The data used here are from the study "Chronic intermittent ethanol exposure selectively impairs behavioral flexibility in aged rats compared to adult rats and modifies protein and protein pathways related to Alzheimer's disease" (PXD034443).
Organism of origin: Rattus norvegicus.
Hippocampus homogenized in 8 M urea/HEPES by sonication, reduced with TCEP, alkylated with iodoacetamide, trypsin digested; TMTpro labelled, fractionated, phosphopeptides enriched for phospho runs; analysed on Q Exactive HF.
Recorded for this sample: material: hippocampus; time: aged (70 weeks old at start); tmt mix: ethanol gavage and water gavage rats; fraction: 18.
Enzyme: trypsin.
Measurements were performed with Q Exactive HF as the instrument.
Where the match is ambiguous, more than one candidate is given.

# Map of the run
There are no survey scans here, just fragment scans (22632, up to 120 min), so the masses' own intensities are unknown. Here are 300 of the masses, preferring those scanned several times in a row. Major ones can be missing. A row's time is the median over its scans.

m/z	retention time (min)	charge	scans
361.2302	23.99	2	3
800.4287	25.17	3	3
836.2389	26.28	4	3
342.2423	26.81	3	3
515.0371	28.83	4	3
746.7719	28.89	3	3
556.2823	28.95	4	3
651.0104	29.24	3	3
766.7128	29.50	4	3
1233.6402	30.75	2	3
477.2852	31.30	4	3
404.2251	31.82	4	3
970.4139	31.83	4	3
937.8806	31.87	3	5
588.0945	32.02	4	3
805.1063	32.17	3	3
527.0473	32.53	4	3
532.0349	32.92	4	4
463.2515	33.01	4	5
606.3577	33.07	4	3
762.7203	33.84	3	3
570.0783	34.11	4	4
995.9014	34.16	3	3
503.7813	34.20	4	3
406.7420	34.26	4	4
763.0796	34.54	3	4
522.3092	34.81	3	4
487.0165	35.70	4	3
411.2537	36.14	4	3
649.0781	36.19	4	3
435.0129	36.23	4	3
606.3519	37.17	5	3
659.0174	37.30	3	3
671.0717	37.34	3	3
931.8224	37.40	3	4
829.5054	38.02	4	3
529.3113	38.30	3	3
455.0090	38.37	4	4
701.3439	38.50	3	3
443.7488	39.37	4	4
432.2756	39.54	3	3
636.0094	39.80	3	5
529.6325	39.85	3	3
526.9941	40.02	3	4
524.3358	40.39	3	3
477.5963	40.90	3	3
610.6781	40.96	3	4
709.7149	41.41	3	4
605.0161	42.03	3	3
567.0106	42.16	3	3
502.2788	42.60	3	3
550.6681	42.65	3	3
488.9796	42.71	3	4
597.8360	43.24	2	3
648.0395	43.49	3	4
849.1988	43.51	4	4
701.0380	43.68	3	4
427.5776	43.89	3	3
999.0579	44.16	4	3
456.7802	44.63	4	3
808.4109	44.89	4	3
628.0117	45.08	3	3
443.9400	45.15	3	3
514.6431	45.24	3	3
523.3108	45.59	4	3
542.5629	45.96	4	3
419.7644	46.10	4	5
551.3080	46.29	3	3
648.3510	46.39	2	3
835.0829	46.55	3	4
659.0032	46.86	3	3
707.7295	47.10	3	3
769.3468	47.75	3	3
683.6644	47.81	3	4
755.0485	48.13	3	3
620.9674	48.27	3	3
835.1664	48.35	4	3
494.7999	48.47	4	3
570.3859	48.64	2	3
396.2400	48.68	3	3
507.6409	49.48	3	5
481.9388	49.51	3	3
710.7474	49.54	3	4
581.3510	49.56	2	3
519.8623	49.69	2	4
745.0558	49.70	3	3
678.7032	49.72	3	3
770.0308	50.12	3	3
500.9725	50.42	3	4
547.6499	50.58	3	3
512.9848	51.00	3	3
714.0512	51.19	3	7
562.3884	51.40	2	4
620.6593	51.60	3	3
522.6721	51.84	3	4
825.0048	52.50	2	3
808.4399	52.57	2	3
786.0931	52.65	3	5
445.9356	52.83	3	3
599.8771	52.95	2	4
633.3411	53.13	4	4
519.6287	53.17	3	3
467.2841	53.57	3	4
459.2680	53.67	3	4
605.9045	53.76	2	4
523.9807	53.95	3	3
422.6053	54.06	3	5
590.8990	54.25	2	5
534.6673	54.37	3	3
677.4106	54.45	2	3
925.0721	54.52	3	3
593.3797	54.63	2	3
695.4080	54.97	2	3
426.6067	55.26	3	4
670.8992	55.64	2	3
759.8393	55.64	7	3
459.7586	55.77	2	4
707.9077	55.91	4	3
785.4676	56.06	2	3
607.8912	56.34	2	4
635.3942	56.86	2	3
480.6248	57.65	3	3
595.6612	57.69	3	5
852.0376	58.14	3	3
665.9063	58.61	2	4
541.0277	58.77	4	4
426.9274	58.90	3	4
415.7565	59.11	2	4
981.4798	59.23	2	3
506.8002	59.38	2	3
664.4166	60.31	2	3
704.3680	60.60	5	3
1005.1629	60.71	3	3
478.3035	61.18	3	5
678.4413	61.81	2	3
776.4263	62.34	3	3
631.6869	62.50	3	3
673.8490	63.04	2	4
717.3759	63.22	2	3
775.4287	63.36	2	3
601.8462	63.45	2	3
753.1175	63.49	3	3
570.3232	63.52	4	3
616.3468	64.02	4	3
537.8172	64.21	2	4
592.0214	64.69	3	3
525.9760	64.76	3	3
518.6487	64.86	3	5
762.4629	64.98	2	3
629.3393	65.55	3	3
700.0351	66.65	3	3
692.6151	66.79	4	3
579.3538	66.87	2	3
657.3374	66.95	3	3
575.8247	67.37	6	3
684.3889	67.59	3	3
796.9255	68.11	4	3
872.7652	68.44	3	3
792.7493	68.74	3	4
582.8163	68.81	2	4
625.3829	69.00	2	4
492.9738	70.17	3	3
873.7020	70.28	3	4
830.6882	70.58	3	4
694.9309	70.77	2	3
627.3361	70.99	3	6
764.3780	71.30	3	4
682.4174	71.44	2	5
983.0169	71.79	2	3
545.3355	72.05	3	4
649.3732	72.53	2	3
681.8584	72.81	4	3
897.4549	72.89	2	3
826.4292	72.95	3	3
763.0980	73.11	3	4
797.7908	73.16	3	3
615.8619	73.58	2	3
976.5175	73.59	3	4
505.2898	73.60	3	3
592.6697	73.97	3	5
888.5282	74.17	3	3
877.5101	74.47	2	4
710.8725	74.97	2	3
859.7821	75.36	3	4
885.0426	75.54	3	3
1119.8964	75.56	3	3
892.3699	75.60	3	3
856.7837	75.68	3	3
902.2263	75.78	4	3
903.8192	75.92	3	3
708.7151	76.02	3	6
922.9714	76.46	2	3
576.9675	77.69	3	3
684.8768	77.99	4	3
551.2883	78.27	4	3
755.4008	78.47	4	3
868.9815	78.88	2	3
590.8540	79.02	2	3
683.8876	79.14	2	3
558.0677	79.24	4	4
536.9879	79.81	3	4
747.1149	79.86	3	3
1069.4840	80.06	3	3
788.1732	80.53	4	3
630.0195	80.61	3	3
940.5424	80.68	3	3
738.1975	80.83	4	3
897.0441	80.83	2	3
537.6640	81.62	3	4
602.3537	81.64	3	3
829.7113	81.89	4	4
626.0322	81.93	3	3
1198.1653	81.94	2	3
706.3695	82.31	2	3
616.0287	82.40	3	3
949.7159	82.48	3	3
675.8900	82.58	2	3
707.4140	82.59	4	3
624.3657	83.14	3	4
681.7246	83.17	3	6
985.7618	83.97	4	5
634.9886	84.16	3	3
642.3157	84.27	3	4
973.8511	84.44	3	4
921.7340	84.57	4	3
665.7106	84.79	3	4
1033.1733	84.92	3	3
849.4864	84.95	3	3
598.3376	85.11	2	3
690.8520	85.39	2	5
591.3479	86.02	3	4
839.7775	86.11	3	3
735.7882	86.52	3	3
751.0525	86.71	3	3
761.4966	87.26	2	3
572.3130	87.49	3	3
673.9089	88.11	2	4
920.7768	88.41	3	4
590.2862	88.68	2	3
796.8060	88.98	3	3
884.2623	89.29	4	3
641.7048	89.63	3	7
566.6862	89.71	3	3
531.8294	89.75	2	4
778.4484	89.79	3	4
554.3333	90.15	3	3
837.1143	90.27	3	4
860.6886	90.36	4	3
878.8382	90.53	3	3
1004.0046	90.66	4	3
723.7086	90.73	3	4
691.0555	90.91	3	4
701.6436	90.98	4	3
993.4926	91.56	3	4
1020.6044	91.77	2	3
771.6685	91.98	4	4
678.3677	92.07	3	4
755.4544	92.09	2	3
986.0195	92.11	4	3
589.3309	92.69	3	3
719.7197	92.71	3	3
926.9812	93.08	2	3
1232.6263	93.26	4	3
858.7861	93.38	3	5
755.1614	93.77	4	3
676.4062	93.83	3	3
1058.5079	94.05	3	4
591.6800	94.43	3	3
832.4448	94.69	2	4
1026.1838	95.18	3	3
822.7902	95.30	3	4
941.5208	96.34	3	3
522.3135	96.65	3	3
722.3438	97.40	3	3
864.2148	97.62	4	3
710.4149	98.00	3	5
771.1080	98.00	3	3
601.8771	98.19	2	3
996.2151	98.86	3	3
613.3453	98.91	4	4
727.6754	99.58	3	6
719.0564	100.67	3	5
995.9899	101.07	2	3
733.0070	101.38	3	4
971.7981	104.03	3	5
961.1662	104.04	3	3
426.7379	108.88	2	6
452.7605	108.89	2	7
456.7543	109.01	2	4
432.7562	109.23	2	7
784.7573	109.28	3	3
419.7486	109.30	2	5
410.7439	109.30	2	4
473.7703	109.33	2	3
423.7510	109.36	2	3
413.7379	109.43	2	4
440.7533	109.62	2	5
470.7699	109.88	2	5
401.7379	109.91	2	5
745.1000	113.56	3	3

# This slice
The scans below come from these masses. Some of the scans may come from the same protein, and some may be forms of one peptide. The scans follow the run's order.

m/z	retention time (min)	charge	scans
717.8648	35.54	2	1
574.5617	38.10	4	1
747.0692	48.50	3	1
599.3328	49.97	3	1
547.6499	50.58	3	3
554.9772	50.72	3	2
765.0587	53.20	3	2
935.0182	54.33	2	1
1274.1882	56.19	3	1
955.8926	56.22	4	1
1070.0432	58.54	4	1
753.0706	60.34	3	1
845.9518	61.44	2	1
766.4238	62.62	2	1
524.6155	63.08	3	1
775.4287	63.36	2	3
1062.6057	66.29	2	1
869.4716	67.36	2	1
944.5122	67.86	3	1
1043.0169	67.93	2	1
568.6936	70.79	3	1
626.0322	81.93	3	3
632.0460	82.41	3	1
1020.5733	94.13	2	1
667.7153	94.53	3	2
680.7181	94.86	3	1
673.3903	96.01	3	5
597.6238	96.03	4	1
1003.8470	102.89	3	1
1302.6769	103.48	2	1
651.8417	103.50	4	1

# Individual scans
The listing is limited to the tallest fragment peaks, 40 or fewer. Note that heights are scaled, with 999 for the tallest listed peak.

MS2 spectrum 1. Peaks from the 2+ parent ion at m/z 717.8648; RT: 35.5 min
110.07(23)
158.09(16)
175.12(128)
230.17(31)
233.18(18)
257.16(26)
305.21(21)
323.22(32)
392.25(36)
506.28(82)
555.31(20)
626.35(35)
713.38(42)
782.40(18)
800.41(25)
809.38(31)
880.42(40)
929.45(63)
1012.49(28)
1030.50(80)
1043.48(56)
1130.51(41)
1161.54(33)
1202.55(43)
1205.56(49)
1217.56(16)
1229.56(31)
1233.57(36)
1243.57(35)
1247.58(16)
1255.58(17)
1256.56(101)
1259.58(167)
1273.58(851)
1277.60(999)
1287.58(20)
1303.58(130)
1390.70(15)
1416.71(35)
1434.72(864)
Rank 1: [TMTpro]-SYASSETMVR
Conf.: 99%
From: Glial fibrillary acidic protein (Gfap, P47819)
Fragment annotation:
ion	m/z
parent	1434.72
y1	175.12
y4	506.28
b7	1030.50
b6	929.45
y9	1043.48
b4	713.38
y8	880.42
b1	392.25
b3	626.35
b8	1161.54
y7	809.38
b7-H2O	1012.49
y2-NH3	257.16
b5	800.41
tag ion	305.21
b2	555.31
b5-H2O	782.40
y1-NH3	158.09

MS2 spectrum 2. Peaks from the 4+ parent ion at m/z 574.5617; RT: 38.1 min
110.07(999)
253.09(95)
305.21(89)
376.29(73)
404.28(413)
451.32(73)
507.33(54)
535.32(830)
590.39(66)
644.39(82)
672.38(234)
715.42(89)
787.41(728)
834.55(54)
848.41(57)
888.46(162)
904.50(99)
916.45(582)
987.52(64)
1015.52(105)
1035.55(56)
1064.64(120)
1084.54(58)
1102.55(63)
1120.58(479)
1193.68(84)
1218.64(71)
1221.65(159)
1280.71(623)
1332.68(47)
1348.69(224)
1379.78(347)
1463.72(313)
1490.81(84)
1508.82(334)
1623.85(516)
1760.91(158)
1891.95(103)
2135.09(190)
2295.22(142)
Rank 1: [TMTpro]-VMHDEVSETENIRK[TMTpro]
Conf.: 99%
From: Ras-specific guanine nucleotide-releasing factor 1 (Rasgrf1, P28818)
Fragment annotation:
ion	m/z
imm. H	110.07
b2	535.32
b4	787.41
y8	1280.71
b5	916.45
y11	1623.85
b1	404.28
y9	1379.78
y10	1508.82
b3	672.38
a5	888.46
y12	1760.91
parent	2295.22
y6	1064.64
b6	1015.52
y13	1891.95
internal HD	253.09
tag ion	305.21
y7	1193.68
y10-H2O	1490.81
a3	644.39
y1	451.32
a1	376.29
y2-NH3	590.39
a6	987.52
b7	1102.55
b7-H2O	1084.54
a2	507.33
y4	834.55

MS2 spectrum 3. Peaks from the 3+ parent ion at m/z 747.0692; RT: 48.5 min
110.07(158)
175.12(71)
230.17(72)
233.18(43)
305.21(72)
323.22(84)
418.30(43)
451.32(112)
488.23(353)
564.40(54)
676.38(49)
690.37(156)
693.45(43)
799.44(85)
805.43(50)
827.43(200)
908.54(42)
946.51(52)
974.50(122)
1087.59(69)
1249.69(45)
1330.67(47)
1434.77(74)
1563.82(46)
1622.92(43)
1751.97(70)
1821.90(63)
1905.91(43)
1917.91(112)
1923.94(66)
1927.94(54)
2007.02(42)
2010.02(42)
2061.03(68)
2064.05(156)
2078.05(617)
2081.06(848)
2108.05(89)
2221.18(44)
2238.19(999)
Rank 1: [TMTpro]-LEEEGQSLK[TMTpro]EE[Dehydrated]MAR
Conf.: 65%
Lower-ranked matches: [TMTpro]-LEEEGQSLK[TMTpro]E[Dehydrated]EMAR, probability 10%; [TMTpro]-LEEEGQS[Dehydrated]LK[TMTpro]EEMAR, probability 5%; anything else, probability 20%
From: Glial fibrillary acidic protein (Gfap, P47819)
Fragment annotation (best match):
ion	m/z
y4	488.23
y10	1434.77
tag ion	305.21
y1	175.12
b10	1751.97
y13	1821.90
b4	805.43
b3	676.38
y11	1563.82
y8	1249.69
b9	1622.92
b1	418.30

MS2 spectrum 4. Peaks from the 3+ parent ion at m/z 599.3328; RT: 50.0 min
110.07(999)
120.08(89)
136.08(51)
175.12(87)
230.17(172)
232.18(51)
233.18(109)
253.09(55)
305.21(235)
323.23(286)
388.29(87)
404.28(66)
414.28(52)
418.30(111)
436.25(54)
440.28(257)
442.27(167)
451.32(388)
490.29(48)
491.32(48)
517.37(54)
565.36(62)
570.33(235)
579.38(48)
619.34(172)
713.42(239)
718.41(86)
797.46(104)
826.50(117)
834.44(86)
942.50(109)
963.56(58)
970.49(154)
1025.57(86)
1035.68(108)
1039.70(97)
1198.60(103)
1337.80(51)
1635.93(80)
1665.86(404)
Rank 1: [TMTpro]-GQEVDHLDFK[TMTpro]
Conf.: 99%
From: Ras-specific guanine nucleotide-releasing factor 1 (Rasgrf1, P28818)
Fragment annotation:
ion	m/z
imm. H	110.07
y1	451.32
y3	713.42
tag ion	305.21
b3	619.34
b6	970.49
y4	826.50
a6	942.50
b8	1198.60
imm. F	120.08
b4	718.41
y5	963.56
internal DH	253.09
b2	490.29

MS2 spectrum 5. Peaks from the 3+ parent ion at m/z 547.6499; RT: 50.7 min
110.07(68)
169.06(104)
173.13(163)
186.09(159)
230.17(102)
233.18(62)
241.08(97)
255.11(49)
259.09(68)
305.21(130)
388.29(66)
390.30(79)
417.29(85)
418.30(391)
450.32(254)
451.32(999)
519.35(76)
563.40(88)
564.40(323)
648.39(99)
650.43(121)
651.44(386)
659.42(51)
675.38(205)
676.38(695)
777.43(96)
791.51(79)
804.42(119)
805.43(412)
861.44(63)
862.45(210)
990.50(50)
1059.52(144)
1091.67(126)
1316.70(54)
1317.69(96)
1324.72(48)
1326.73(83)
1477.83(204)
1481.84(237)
Rank 1: [TMTpro]-LEEEGQSLK[TMTpro]
Conf.: 99%
From: Glial fibrillary acidic protein (Gfap, P47819)
Fragment annotation:
ion	m/z
y1	451.32
b3	676.38
b4	805.43
b1	418.30
y3	651.44
y2	564.40
b5	862.45
internal GQ	186.09
b7-H2O	1059.52
tag ion	305.21
a3	648.39
internal EE-H2O	241.08
a4	777.43
a1	390.30
a2	519.35
internal EE	259.09
b6	990.50

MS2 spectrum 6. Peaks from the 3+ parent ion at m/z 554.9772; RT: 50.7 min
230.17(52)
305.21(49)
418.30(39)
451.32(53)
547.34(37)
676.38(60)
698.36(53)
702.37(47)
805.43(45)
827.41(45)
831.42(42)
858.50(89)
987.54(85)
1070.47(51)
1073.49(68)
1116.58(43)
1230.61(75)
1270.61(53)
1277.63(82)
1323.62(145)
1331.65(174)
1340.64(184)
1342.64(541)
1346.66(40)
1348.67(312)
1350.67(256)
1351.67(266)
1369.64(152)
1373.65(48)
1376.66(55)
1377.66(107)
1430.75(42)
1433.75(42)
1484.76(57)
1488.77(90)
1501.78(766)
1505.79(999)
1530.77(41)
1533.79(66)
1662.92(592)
Rank 1: [TMTpro]-LEEEGQSLK[TMTpro] and a sodium ion in place of a proton (+21.982 Da), position not fixed by the fragments
Conf.: 40%
Lower-ranked matches: anything else, probability 60%
From: Glial fibrillary acidic protein (Gfap, P47819), if the peptide is right
Fragment annotation:
ion	m/z
parent	1662.92
y6	987.54
b3	676.38
y1	451.32
tag ion	305.21
b4	827.41
y7	1116.58
b1	418.30
b2	547.34

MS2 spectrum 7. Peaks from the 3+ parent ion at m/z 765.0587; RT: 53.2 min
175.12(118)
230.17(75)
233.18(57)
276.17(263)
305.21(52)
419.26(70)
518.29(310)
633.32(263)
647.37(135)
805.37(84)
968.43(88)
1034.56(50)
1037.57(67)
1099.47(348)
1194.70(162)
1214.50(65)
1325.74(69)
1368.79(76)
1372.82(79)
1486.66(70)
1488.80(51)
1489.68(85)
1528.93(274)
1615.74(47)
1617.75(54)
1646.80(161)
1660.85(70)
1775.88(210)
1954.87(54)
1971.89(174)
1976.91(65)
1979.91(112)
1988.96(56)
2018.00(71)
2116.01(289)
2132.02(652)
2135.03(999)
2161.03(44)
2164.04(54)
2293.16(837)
Rank 1: [TMTpro]-NLDK[TMTpro]DMYGDDLETR
Conf.: 99%
From: SNW domain-containing protein 1 (Snw1, D4A8G7)
Fragment annotation:
ion	m/z
parent	2293.16
y9	1099.47
y4	518.29
y5	633.32
y2	276.17
b10	1775.88
b5	1194.70
y11	1646.80
b3	647.37
y1	175.12
y8	968.43
y7	805.37
b12	2018.00
b9	1660.85
b1	419.26
b6	1325.74
y10	1214.50
tag ion	305.21
b7	1488.80

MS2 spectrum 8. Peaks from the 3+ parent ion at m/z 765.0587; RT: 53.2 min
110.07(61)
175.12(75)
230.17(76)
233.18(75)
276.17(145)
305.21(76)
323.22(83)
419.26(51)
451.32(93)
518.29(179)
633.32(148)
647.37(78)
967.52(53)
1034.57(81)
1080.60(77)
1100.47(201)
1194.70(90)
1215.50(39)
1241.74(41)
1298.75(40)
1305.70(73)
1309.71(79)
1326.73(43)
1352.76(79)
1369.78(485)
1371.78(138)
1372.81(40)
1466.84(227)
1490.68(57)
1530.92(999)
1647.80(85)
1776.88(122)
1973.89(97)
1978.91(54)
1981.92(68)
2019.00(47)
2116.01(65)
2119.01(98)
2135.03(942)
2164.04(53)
Same precursor as scan 7 and at about the same time. Recurring here: that scan's b1, b3, b5, y1, y2, y4 and y5.
Rank 1: [TMTpro]-NLDK[TMTpro]DMYGDDLETR
Conf.: 99%
From: SNW domain-containing protein 1 (Snw1, D4A8G7)
Fragment annotation:
ion	m/z
y4	518.29
y5	633.32
y2	276.17
b5	1194.70
b3	647.37
tag ion	305.21
y1	175.12
b1	419.26

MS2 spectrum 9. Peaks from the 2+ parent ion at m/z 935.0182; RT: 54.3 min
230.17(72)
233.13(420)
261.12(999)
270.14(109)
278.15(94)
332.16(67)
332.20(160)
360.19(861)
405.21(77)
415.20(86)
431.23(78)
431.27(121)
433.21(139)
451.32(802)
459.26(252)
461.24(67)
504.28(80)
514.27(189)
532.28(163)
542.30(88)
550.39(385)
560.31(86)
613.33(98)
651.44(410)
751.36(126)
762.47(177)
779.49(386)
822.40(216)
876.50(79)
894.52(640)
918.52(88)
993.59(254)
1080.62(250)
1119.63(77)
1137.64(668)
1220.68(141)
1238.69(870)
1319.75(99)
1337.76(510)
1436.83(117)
Rank 1: TAPYVVTGSVDQTVK[TMTpro]
Conf.: 99%
From: Platelet-activating factor acetylhydrolase IB subunit alpha (Pafah1b1, P63004)
Fragment annotation:
ion	m/z
internal PY	261.12
y9	1238.69
internal PYV	360.19
y1	451.32
y8	1137.64
y5	894.52
y10	1337.76
internal PY-CO	233.13
y3	651.44
y4	779.49
y2	550.39
y6	993.59
internal PYVV	459.26
y7	1080.62
b5-H2O	514.27
y4-NH3	762.47
b5	532.28
y9-H2O	1220.68
b4	433.21
y11	1436.83
b3	270.14
y10-H2O	1319.75
b6-H2O	613.33
b4-H2O	415.20
internal PYVVT	560.31
a5	504.28
y5-H2O	876.50
internal APYV	431.23
a4	405.21
y8-H2O	1119.63
internal APY	332.16

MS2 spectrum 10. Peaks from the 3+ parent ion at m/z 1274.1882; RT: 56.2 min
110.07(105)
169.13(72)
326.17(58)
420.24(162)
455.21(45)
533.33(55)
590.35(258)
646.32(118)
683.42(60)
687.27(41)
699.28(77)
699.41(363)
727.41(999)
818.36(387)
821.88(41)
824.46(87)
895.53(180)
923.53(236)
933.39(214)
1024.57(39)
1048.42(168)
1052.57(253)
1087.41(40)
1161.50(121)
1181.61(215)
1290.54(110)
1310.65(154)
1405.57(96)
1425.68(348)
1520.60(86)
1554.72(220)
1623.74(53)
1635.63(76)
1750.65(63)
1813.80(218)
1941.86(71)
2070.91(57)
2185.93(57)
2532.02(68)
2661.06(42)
Rank 1: [TMTpro]-DLGHPVEEEDESGDQEDDDDELDDGDRDQDI
Conf.: 99%
From: General vesicular transport factor p115 (Uso1, P41542)
Fragment annotation:
ion	m/z
b4	727.41
y7	818.36
a4	699.41
b10	1425.68
b3	590.35
b7	1052.57
b6	923.53
b11	1554.72
b14	1813.80
b8	1181.61
y8	933.39
a6	895.53
y9	1048.42
b1	420.24
b9	1310.65
y10	1161.50
y5	646.32
y11	1290.54
imm. H	110.07
y12	1405.57
b5	824.46
y13	1520.60
internal PVEEED	699.28
y14	1635.63
b15	1941.86
y15	1750.65
internal PVE	326.17
b16	2070.91
b17	2185.93
b2	533.33
b12-H2O	1623.74
internal PVEE	455.21
a7	1024.57

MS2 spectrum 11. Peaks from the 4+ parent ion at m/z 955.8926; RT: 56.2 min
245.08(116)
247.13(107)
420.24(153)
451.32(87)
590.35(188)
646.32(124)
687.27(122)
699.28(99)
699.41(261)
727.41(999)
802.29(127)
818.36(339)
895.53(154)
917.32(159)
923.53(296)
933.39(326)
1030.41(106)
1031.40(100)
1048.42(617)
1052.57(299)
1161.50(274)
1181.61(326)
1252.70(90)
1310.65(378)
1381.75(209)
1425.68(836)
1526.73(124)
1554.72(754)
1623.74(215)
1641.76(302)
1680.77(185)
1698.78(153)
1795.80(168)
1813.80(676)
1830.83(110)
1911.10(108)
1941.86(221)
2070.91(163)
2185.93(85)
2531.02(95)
The same neutral mass as scan 10, at another charge and at about the same time. The peaks in common include that scan's b15, b16, b17, y5, y7, y8, y9 and y10.
Rank 1: [TMTpro]-DLGHPVEEEDESGDQEDDDDELDDGDRDQDI
Conf.: 99%
From: General vesicular transport factor p115 (Uso1, P41542)
Fragment annotation:
ion	m/z
b4	727.41
b10	1425.68
b11	1554.72
b14	1813.80
y9	1048.42
b9	1310.65
y7	818.36
b8	1181.61
y8	933.39
b12	1641.76
b7	1052.57
b6	923.53
y10	1161.50
a4	699.41
b15	1941.86
b12-H2O	1623.74
b3	590.35
b13-H2O	1680.77
b14-H2O	1795.80
b16	2070.91
a6	895.53
b13	1698.78
b1	420.24
a11	1526.73
y5	646.32
internal ED	245.08
y2	247.13
y9-H2O	1030.41
y9-NH3	1031.40
internal PVEEED	699.28
b20	2531.02
b17	2185.93

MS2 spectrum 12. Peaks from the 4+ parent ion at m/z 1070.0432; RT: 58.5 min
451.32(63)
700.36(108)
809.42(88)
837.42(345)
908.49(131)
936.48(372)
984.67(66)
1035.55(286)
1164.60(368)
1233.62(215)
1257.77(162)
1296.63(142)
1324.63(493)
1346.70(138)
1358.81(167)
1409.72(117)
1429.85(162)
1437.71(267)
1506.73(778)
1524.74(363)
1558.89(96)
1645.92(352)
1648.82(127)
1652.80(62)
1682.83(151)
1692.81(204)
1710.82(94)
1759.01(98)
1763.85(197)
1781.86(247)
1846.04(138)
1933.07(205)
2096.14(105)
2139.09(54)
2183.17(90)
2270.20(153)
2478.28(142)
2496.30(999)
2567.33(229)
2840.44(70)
Rank 1: [TMTpro]-EHEHVVEC[Carbamidomethyl]ISWAPESSYSSISEATGSETK[TMTpro]K[TMTpro]
Conf.: 99%
From: Platelet-activating factor acetylhydrolase IB subunit alpha (Pafah1b1, P63004)
Fragment annotation:
ion	m/z
y18	2496.30
b10-H2O	1506.73
b8	1324.63
b5	936.48
b7	1164.60
b10	1524.74
y10	1645.92
b4	837.42
b6	1035.55
b9	1437.71
b12	1781.86
y19	2567.33
y13	1933.07
b11-H2O	1692.81
b12-H2O	1763.85
y7	1358.81
y8	1429.85
y6	1257.77
y16	2270.20
a11	1682.83
y18-H2O	2478.28
a8	1296.63
y12	1846.04
a5	908.49
a9	1409.72
b3	700.36
y14	2096.14
y11	1759.01
y9	1558.89
b11	1710.82
y15	2183.17
a4	809.42
y21	2840.44
y3	984.67
y1	451.32
parent²⁺	2139.09

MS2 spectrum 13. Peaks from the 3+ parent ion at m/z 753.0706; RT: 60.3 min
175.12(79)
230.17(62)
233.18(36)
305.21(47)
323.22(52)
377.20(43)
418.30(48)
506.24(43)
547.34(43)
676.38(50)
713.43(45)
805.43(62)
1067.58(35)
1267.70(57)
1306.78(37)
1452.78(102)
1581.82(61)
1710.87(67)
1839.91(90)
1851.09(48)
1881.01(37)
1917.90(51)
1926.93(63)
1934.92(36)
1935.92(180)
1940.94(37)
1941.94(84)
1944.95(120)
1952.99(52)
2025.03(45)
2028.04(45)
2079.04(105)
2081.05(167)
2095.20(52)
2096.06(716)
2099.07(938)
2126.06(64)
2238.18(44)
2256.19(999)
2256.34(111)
Compared with scan 5, this peptide measures about 616.26 Da heavier. The peaks in common include scan 5's b1, b3 and b4. Moved by the same mass: scan 5's y1 to 1067.58 (y6 here), y3 to 1267.70 (y8 here).
Rank 1: [TMTpro]-LEEEGQSLK[TMTpro]EEMAR
Conf.: 99%
From: Glial fibrillary acidic protein (Gfap, P47819)
Fragment annotation:
ion	m/z
y10	1452.78
y13	1839.91
y1	175.12
y12	1710.87
b4	805.43
y11	1581.82
y8	1267.70
b3	676.38
b1	418.30
tag ion	305.21
y3	377.20
b2	547.34
y4	506.24
b11	1881.01
y6	1067.58

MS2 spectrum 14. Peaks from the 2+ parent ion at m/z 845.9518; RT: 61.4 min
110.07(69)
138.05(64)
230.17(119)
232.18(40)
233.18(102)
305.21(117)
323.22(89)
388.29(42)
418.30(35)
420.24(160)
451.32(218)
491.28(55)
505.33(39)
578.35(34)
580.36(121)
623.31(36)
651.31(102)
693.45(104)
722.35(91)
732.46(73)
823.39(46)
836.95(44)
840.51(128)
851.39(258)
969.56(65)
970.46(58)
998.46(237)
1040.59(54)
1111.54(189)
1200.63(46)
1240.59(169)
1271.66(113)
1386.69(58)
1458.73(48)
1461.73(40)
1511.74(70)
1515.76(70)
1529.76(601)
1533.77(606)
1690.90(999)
Rank 1: [TMTpro]-DAC[Carbamidomethyl]AEFLEK[TMTpro]
Conf.: 99%
From: Nuclear restricted protein in brain (Enc1, A0A8I5Y5L9)
Fragment annotation:
ion	m/z
parent	1690.90
b5	851.39
b6	998.46
y1	451.32
b7	1111.54
b8	1240.59
b1	420.24
y4	840.51
y2	580.36
tag ion	305.21
y8	1271.66
y3	693.45
b3	651.31
b4	722.35
y5	969.56
a6	970.46
b2	491.28
y6	1040.59
y7	1200.63
a5	823.39
parent-H2O²⁺	836.95
a3	623.31

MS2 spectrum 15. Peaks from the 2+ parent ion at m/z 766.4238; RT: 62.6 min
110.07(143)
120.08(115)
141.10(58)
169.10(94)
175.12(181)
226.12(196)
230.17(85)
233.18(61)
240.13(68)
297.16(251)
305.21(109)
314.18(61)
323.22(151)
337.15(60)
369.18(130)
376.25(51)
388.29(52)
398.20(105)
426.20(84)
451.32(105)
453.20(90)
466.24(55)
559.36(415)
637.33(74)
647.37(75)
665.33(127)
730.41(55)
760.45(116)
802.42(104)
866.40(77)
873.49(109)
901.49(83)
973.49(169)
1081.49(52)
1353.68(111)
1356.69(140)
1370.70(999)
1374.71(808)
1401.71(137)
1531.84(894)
Rank 1: [TMTpro]-DNLT[Dehydrated]QDLGTLR
Conf.: 35%
Lower-ranked matches: [TMTpro]-DNLTQD[Dehydrated]LGTLR, probability 5%; anything else, probability 60%
From: Glial fibrillary acidic protein (Gfap, P47819), if the peptide is right
Fragment annotation (best match):
ion	m/z
parent	1531.84
y5	559.36
y1	175.12
b6	973.49
tag ion	305.21
b3	647.37
b4	730.41

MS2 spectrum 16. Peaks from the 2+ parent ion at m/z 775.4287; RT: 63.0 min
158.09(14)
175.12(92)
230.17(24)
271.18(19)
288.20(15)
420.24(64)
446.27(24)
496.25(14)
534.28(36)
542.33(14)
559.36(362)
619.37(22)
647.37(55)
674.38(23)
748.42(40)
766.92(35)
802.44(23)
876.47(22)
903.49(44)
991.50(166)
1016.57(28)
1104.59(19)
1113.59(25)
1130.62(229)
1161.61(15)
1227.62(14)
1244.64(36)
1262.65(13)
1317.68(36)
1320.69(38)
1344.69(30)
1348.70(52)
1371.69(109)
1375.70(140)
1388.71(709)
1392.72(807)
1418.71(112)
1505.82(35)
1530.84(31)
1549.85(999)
Rank 1: [TMTpro]-DNLTQDLGTLR
Conf.: 99%
From: Glial fibrillary acidic protein (Gfap, P47819)
Fragment annotation:
ion	m/z
parent	1549.85
y5	559.36
y10	1130.62
b6	991.50
y1	175.12
b1	420.24
b3	647.37
y8	903.49
b4	748.42
b9-H2O	1244.64
b2	534.28
parent-NH3²⁺	766.92
y9	1016.57
y10-NH3	1113.59
y4	446.27
y7	802.44
y6	674.38
a3	619.37
b5	876.47
b7	1104.59
y2-NH3	271.18
y2	288.20
b8	1161.61
y1-NH3	158.09
y5-NH3	542.33
b9	1262.65

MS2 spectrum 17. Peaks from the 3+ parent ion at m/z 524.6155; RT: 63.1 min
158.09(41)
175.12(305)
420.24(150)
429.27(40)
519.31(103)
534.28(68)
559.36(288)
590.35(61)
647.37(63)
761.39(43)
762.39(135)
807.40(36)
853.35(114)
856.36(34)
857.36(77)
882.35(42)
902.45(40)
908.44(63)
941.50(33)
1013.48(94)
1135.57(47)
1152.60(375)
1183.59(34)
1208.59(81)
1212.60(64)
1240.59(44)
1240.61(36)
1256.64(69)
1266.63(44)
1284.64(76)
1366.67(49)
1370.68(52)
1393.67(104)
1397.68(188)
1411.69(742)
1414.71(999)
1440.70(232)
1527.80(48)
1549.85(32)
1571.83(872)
Compared with scan 16, this peptide measures about 21.98 Da heavier. Recurring here: that scan's b1, b2, b3, y1 and y5. Shifted by that mass: scan 16's b6 to 1013.48, b8 to 1183.59, b9 to 1284.64, y10 to 1152.60.
Rank 1: [TMTpro]-DNLTQDLGTLR plus a sodium ion in place of a proton (+21.982 Da), site not determined
Conf.: 90%
From: Glial fibrillary acidic protein (Gfap, P47819)
Fragment annotation:
ion	m/z
parent	1571.83
y10	1152.60
y1	175.12
y5	559.36
b1	420.24
b6	1013.48
b9	1284.64
a9	1256.64
b2	534.28
b3	647.37
y8-NH3	908.44
y10-NH3	1135.57
b9-H2O	1266.63
y1-NH3	158.09
y7-NH3	807.40
b8	1183.59

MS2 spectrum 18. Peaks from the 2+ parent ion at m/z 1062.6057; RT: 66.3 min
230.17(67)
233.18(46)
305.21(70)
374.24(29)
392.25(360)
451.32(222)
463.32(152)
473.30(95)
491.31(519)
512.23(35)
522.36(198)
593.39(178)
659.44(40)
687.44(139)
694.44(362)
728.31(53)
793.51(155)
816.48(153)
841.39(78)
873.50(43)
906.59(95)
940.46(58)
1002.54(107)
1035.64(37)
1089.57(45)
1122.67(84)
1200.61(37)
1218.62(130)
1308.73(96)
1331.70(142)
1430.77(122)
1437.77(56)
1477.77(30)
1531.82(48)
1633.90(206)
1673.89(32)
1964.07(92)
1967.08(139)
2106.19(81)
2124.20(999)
Rank 1: [TMTpro]-SVPVEGESELVTAAK[TMTpro]
Conf.: 99%
From: General vesicular transport factor p115 (Uso1, P41542)
Fragment annotation:
ion	m/z
parent	2124.20
b2	491.31
y4	694.44
b1	392.25
y1	451.32
y13	1633.90
y2	522.36
y3	593.39
y5	793.51
b5	816.48
a2	463.32
b10	1331.70
b4	687.44
b9	1218.62
b11	1430.77
b7	1002.54
y10	1308.73
y6	906.59
b2-H2O	473.30
y8	1122.67
tag ion	305.21
y11	1437.77
b12	1531.82
b8	1089.57
b6	873.50
a4	659.44
b9-H2O	1200.61
y7	1035.64
internal PVEGE	512.23
b14	1673.89

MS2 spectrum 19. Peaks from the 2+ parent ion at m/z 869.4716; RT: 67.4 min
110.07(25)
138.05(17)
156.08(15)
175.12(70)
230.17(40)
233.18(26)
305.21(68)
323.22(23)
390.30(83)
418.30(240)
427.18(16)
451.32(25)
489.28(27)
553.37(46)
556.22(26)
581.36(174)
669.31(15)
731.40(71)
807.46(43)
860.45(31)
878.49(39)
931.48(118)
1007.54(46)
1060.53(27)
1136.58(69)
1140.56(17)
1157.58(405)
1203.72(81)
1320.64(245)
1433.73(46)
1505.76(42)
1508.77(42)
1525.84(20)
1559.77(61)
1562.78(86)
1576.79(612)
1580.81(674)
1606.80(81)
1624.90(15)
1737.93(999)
Rank 1: [TMTpro]-LYPEAEEIGASVR
Conf.: 99%
From: RUN and FYVE domain containing 2 (Rufy2, A0A8I5ZTG8)
Fragment annotation:
ion	m/z
parent	1737.93
y11	1157.58
y12	1320.64
b1	418.30
b2	581.36
y9	931.48
a1	390.30
y7	731.40
y1	175.12
b7	1136.58
tag ion	305.21
b6	1007.54
a2	553.37
b4	807.46
b5	878.49
y8	860.45
y5	489.28
y10	1060.53
internal PEAEE	556.22
y11-NH3	1140.56
internal PEAE	427.18
internal PEAEEI	669.31

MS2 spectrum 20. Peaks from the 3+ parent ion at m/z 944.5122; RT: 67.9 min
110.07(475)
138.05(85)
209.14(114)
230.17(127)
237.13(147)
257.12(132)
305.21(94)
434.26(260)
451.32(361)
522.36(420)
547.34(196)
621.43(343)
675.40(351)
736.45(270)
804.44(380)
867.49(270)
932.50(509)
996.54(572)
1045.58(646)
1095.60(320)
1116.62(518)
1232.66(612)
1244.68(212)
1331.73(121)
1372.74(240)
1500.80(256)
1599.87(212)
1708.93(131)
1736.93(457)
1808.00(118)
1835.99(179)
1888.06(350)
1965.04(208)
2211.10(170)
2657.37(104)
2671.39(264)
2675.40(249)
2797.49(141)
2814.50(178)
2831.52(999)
Rank 1: [TMTpro]-ELQEQLAQQQVHVEMDVAK[TMTpro]
Conf.: 99%
From: Glial fibrillary acidic protein (Gfap, P47819)
Fragment annotation:
ion	m/z
parent	2831.52
b6	1045.58
y8	1232.66
y6	996.54
b7	1116.62
b5	932.50
imm. H	110.07
b12	1736.93
y2	522.36
b4	804.44
y1	451.32
b3	675.40
y3	621.43
y7	1095.60
y5	867.49
y4	736.45
b1	434.26
b10	1500.80
b9	1372.74
b11	1599.87
b8	1244.68
b14	1965.04
b2	547.34
b13	1835.99
b16	2211.10
internal VH	237.13
internal QQ	257.12
a12	1708.93
y9	1331.73
a13	1808.00
internal VH-CO	209.14
tag ion	305.21

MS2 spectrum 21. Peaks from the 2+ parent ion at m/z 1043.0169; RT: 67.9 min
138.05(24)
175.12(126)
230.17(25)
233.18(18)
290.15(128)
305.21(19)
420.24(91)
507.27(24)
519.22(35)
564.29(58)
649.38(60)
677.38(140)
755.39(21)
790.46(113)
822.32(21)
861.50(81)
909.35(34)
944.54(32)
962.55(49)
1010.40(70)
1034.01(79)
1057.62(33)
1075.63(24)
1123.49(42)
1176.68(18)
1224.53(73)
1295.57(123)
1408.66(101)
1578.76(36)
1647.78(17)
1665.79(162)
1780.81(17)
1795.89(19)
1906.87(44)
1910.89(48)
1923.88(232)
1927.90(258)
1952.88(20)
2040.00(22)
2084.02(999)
Rank 1: [TMTpro]-DSGIIATITSSSENDDR
Conf.: 99%
From: Protein TANC1 (Tanc1, Q6F6B3)
Fragment annotation:
ion	m/z
y16	1665.79
b4	677.38
y2	290.15
y1	175.12
y12	1295.57
b5	790.46
y13	1408.66
b1	420.24
b6	861.50
parent-H2O²⁺	1034.01
y11	1224.53
y9	1010.40
a4	649.38
b3	564.29
b7	962.55
y10	1123.49
y15	1578.76
y4	519.22
y8	909.35
b8-H2O	1057.62
b7-H2O	944.54
b2	507.27
b8	1075.63
y7	822.32
b15	1795.89
tag ion	305.21
b9	1176.68
y16-H2O	1647.78

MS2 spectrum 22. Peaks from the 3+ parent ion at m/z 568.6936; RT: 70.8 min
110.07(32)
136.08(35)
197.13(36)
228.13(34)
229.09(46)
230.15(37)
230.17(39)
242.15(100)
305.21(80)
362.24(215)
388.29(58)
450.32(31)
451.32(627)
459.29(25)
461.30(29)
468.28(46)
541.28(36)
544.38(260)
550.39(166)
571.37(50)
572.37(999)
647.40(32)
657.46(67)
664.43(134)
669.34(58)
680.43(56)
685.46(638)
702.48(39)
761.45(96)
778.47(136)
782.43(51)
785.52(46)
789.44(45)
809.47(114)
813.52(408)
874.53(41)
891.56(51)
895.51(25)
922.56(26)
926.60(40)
Rank 1: [TMTpro]-GPILQLNNVK[TMTpro]
Conf.: 99%
From: Cell surface glycoprotein MUC18 (Mcam, Q9EPF2)
Fragment annotation:
ion	m/z
b3	572.37
b4	685.46
y1	451.32
b5	813.52
a3	544.38
b1	362.24
y2	550.39
y4	778.47
y3	664.43
internal LQ	242.15
y4-NH3	761.45
tag ion	305.21
a4	657.46
y5	891.56
internal NN	229.09
a5	785.52
y5-NH3	874.53
b6	926.60
internal LN	228.13
y3-NH3	647.40
b2	459.29

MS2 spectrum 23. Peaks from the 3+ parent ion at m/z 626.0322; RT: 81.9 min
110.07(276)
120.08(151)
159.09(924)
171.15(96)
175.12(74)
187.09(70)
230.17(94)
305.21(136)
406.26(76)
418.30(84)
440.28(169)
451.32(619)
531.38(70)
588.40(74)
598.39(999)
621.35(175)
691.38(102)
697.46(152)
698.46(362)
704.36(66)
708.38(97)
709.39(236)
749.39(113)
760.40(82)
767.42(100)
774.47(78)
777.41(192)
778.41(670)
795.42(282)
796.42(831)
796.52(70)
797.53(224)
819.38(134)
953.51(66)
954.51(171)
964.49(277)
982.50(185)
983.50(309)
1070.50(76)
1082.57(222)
Rank 1: [TMTpro]-TTNSSWVVVFK[TMTpro]
Conf.: 99%
From: Phosphatidylinositol-binding clathrin assembly protein (Picalm, O55012)
Fragment annotation:
ion	m/z
y2	598.39
imm. W	159.09
y1	451.32
b5	795.42
b5-H2O	777.41
b3	621.35
y3	697.46
imm. F	120.08
tag ion	305.21
a5	767.42
b4	708.38
b1	406.26
y4	796.52

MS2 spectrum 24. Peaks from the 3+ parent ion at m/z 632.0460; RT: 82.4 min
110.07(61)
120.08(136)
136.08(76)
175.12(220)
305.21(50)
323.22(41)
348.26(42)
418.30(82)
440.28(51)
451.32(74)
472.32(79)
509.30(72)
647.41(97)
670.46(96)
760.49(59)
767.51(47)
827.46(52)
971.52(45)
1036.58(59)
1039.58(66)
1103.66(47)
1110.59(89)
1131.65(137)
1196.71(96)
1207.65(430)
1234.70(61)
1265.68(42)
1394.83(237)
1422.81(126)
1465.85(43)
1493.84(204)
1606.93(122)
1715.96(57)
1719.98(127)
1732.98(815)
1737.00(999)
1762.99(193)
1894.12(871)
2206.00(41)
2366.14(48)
Rank 1: [TMTpro]-LLRPPWEPEALLR
Conf.: 99%
From: Protein capicua homolog (Cic, A0A8I6APH0)
Fragment annotation:
ion	m/z
parent	1894.12
y10	1207.65
y1	175.12
b10	1493.84
b9	1422.81
b11	1606.93
b3-NH3	670.46
b7	1196.71
y9	1110.59
b1	418.30
y4	472.32
y7	827.46
tag ion	305.21
b4-NH3	767.51
a10	1465.85

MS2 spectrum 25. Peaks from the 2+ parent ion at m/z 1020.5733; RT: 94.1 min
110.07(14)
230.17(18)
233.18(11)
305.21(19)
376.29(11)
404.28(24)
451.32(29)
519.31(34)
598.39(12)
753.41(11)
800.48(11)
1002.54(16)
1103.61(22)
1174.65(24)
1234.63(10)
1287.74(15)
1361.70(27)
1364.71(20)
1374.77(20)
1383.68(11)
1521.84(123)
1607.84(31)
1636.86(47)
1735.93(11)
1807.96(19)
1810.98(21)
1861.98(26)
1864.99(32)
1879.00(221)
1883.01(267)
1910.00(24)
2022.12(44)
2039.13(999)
Rank 1: no confident match

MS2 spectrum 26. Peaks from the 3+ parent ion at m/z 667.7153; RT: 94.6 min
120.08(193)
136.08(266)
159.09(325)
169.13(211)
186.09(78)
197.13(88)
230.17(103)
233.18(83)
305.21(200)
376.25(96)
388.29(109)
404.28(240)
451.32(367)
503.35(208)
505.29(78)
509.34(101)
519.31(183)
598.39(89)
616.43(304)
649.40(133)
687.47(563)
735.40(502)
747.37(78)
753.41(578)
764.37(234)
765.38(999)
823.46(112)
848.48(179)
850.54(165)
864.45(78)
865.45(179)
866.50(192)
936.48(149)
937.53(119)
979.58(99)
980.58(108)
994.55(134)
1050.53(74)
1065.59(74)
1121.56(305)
Rank 1: [TMTpro]-VDFSLAGALN[Ammonia-loss]AGFK[TMTpro]
Conf.: 70%
Lower-ranked matches: anything else, probability 30%
From: Glial fibrillary acidic protein (Gfap, P47819), if the peptide is right
Fragment annotation:
ion	m/z
b4	753.41
b4-H2O	735.40
y1	451.32
b1	404.28
tag ion	305.21
imm. F	120.08
b5	866.50
b2	519.31
b5-H2O	848.48
b7	994.55
b6	937.53
y5	823.46
y2	598.39
b8	1065.59

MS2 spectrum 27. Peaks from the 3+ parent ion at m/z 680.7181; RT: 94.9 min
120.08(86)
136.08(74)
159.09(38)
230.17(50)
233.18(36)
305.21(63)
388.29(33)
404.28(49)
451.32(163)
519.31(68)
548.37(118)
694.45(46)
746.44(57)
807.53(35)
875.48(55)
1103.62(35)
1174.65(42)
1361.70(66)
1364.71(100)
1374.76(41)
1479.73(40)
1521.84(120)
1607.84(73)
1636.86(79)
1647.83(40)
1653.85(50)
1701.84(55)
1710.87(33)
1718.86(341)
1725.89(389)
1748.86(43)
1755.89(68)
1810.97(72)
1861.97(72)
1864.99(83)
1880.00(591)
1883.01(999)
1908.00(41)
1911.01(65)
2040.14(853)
Rank 1: unidentified

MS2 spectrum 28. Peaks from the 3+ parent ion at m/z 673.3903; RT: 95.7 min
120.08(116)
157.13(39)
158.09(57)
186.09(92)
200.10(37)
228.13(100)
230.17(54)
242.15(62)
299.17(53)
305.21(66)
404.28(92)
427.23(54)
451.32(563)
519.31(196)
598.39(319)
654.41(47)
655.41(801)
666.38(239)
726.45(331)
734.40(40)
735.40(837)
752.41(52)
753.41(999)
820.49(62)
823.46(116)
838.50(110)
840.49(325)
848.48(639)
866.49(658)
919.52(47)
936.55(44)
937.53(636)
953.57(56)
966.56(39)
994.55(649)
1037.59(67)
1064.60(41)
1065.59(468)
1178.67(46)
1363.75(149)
Rank 1: [TMTpro]-VDFSLAGALNAGFK[TMTpro]
Conf.: 99%
From: Glial fibrillary acidic protein (Gfap, P47819)
Fragment annotation:
ion	m/z
b4	753.41
b4-H2O	735.40
y3	655.41
b5	866.49
b7	994.55
b5-H2O	848.48
b6	937.53
y1	451.32
b8	1065.59
y4	726.45
y5	840.49
y2	598.39
b3	666.38
b2	519.31
b11	1363.75
y5-NH3	823.46
imm. F	120.08
a5	838.50
internal LN	228.13
b1	404.28
internal NA	186.09
a8	1037.59
tag ion	305.21
internal LAG	242.15
internal NA-CO	158.09
y6	953.57
internal ALN	299.17
b6-H2O	919.52
b9	1178.67
y6-NH3	936.55
y8-NH3	1064.60
a7	966.56
internal AGA	200.10

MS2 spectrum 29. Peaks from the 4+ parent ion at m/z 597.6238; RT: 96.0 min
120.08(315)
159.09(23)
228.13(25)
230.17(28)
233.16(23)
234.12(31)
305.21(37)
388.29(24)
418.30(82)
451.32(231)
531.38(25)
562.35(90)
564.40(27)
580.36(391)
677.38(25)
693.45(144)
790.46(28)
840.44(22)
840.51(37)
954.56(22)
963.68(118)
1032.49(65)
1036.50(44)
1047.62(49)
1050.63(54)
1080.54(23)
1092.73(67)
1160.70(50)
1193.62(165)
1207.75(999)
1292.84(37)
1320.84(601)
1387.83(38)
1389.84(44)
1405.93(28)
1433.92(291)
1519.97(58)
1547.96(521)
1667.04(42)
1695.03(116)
Rank 1: [TMTpro]-ILK[TMTpro]EDILNFLEK[TMTpro]
Conf.: 99%
From: Dihydrolipoamide acetyltransferase component of pyruvate dehydrogenase complex (Dbt, F7EMY8)
Fragment annotation:
ion	m/z
b5	1207.75
b6	1320.84
b8	1547.96
y2	580.36
imm. F	120.08
b7	1433.92
y1	451.32
y3	693.45
b3	963.68
b9	1695.03
y2-H2O	562.35
b1	418.30
b4	1092.73
a8	1519.97
a9	1667.04
a6	1292.84
tag ion	305.21
y4	840.51
a7	1405.93
internal LK[TMTpro]ED	790.46
b2	531.38
internal LN	228.13
internal K[TMTpro]ED	677.38
y5	954.56

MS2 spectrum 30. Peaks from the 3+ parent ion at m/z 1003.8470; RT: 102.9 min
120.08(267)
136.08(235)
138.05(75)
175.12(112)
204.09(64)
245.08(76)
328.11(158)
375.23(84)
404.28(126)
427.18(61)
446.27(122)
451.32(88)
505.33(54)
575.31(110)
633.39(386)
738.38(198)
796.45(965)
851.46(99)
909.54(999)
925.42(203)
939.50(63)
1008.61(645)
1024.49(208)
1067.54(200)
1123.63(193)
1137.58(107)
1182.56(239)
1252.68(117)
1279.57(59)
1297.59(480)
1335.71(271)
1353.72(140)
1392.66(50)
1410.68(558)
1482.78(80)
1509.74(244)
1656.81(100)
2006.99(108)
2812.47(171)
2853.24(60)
Rank 1: [TMTpro]-VTQYLVDETFVLDDESLYEASLR
Conf.: 99%
From: Ras-specific guanine nucleotide-releasing factor 1 (Rasgrf1, P28818)
Fragment annotation:
ion	m/z
b5	909.54
b4	796.45
b6	1008.61
y12	1410.68
y11	1297.59
b3	633.39
b9-H2O	1335.71
imm. F	120.08
y13	1509.74
y10	1182.56
imm. Y	136.08
y9	1067.54
y6	738.38
b7	1123.63
b9	1353.72
b1	404.28
y4	446.27
b8	1252.68
y1	175.12
y5	575.31
y14	1656.81
y7	851.46
y3	375.23
b10-H2O	1482.78
internal DE	245.08
y11-H2O	1279.57
b2	505.33
y12-H2O	1392.66

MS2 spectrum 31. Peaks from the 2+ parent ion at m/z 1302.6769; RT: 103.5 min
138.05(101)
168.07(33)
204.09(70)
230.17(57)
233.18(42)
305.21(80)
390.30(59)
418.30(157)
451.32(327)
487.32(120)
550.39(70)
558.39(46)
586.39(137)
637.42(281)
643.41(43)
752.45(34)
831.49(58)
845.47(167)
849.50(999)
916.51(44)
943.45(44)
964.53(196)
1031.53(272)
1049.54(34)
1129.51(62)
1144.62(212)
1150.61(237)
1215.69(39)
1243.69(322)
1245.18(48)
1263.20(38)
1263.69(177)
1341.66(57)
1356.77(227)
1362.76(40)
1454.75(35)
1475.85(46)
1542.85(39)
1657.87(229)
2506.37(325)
Rank 1: [TMTpro]-IS[Phospho]VGSDADLVIWDPDSVK[TMTpro]
Conf.: 98%
From: Dihydropyrimidinase-related protein 2 (Dpysl2, P47942)
Fragment annotation:
ion	m/z
y5	849.50
y1	451.32
b10-H3PO4	1243.69
y3	637.42
b8-H3PO4	1031.53
y7	1150.61
b13-H3PO4	1657.87
b11-H3PO4	1356.77
b9-H3PO4	1144.62
y6	964.53
y8	1263.69
b6-H3PO4	845.47
b1	418.30
b3-H3PO4	586.39
b2-H3PO4	487.32
tag ion	305.21
y2	550.39
b8	1129.51
a1	390.30
y5-H2O	831.49
b10	1341.66
y10	1475.85
b6	943.45
b7-H3PO4	916.51
b4-H3PO4	643.41
y9	1362.76
b12-H3PO4	1542.85
b11	1454.75
y4	752.45

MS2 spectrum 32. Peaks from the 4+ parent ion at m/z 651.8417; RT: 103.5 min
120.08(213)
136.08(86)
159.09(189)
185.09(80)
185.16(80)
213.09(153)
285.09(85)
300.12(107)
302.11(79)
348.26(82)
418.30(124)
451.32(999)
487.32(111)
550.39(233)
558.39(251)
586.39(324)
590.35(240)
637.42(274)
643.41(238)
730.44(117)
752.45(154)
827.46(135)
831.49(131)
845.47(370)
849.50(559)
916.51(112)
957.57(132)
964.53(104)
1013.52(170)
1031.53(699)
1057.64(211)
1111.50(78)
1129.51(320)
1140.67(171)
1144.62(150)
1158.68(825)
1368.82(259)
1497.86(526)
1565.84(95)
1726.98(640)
The same neutral mass as scan 31, at another charge and at about the same time. The peaks in common include scan 31's b1, b8, y1, y2, y3, y4, y5 and y6.
Rank 1: [TMTpro]-IS[Phospho]VGSDADLVIWDPDSVK[TMTpro]
Conf.: 98%
From: Dihydropyrimidinase-related protein 2 (Dpysl2, P47942)
Fragment annotation:
ion	m/z
y1	451.32
b8-H3PO4	1031.53
y5	849.50
b6-H3PO4	845.47
b3-H3PO4	586.39
b8	1129.51
y3	637.42
b4-H3PO4	643.41
y2	550.39
imm. W	159.09
y4	752.45
internal DP	213.09
b9-H3PO4	1144.62
y5-H2O	831.49
b1	418.30
b5-H3PO4	730.44
b7-H3PO4	916.51
b2-H3PO4	487.32
internal PDS	300.12
y6	964.53
internal DP-CO	185.09
internal WD	302.11
b8-H2O	1111.50

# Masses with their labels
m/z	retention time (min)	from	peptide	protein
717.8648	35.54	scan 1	[TMTpro]-SYASSETMVR	Gfap
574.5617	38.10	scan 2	[TMTpro]-VMHDEVSETENIRK[TMTpro]	Rasgrf1
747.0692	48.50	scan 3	[TMTpro]-LEEEGQSLK[TMTpro]EE[Dehydrated]MAR (site uncertain)	Gfap
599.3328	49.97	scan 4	[TMTpro]-GQEVDHLDFK[TMTpro]	Rasgrf1
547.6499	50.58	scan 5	[TMTpro]-LEEEGQSLK[TMTpro]	Gfap
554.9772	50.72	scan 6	[TMTpro]-LEEEGQSLK[TMTpro] with a sodium ion in place of a proton (+21.982 Da); the site is not settled (only a guess)	Gfap, if the peptide is right
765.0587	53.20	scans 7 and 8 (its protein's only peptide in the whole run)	[TMTpro]-NLDK[TMTpro]DMYGDDLETR	Snw1 (rests on one peptide)
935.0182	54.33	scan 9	TAPYVVTGSVDQTVK[TMTpro]	Pafah1b1
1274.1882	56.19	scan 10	[TMTpro]-DLGHPVEEEDESGDQEDDDDELDDGDRDQDI	Uso1
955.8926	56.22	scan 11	[TMTpro]-DLGHPVEEEDESGDQEDDDDELDDGDRDQDI	Uso1
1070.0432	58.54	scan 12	[TMTpro]-EHEHVVEC[Carbamidomethyl]ISWAPESSYSSISEATGSETK[TMTpro]K[TMTpro]	Pafah1b1
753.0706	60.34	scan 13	[TMTpro]-LEEEGQSLK[TMTpro]EEMAR	Gfap
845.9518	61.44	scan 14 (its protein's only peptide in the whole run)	[TMTpro]-DAC[Carbamidomethyl]AEFLEK[TMTpro]	Enc1 (rests on one peptide)
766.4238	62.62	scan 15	[TMTpro]-DNLT[Dehydrated]QDLGTLR (only a guess)	Gfap, if the peptide is right
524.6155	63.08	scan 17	[TMTpro]-DNLTQDLGTLR with a sodium ion in place of a proton (+21.982 Da) (unlocalised)	Gfap
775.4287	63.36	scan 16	[TMTpro]-DNLTQDLGTLR	Gfap
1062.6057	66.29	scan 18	[TMTpro]-SVPVEGESELVTAAK[TMTpro]	Uso1
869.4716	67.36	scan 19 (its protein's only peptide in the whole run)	[TMTpro]-LYPEAEEIGASVR	Rufy2 (rests on one peptide)
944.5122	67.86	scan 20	[TMTpro]-ELQEQLAQQQVHVEMDVAK[TMTpro]	Gfap
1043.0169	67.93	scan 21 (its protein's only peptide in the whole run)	[TMTpro]-DSGIIATITSSSENDDR	Tanc1 (rests on one peptide)
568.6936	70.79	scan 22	[TMTpro]-GPILQLNNVK[TMTpro]	Mcam
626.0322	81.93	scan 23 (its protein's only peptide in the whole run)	[TMTpro]-TTNSSWVVVFK[TMTpro]	Picalm (rests on one peptide)
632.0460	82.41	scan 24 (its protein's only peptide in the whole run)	[TMTpro]-LLRPPWEPEALLR	Cic (rests on one peptide)
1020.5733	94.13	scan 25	unknown	-
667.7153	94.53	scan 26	[TMTpro]-VDFSLAGALN[Ammonia-loss]AGFK[TMTpro] (uncertain)	Gfap, if the peptide is right
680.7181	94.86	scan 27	unknown	-
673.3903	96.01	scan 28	[TMTpro]-VDFSLAGALNAGFK[TMTpro]	Gfap
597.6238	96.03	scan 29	[TMTpro]-ILK[TMTpro]EDILNFLEK[TMTpro]	Dbt
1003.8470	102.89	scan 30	[TMTpro]-VTQYLVDETFVLDDESLYEASLR	Rasgrf1
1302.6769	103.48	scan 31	[TMTpro]-IS[Phospho]VGSDADLVIWDPDSVK[TMTpro]	Dpysl2
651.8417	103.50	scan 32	[TMTpro]-IS[Phospho]VGSDADLVIWDPDSVK[TMTpro]	Dpysl2

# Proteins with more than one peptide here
- Scans 1, 3, 5, 13, 16, 17, 20 and 28: 6 peptides of Glial fibrillary acidic protein (Gfap, P47819). These scans cover residues 12-21, 48-61, 140-150, 208-226 and 329-342 of its 430 residues. Scans 6, 15 and 26 may belong here too.
- Scans 2, 4 and 30: 3 peptides of Ras-specific guanine nucleotide-releasing factor 1 (Rasgrf1, P28818). These scans cover residues 422-435, 538-547 and 1215-1237 of its 1244 residues.
- Scans 9 and 12: 2 peptides of Platelet-activating factor acetylhydrolase IB subunit alpha (Pafah1b1, P63004). These scans cover residues 274-303 and 391-405 of its 410 residues.
- Scans 10, 11 and 18: 2 peptides of General vesicular transport factor p115 (Uso1, P41542). These scans cover residues 828-842 and 929-959 of its 959 residues.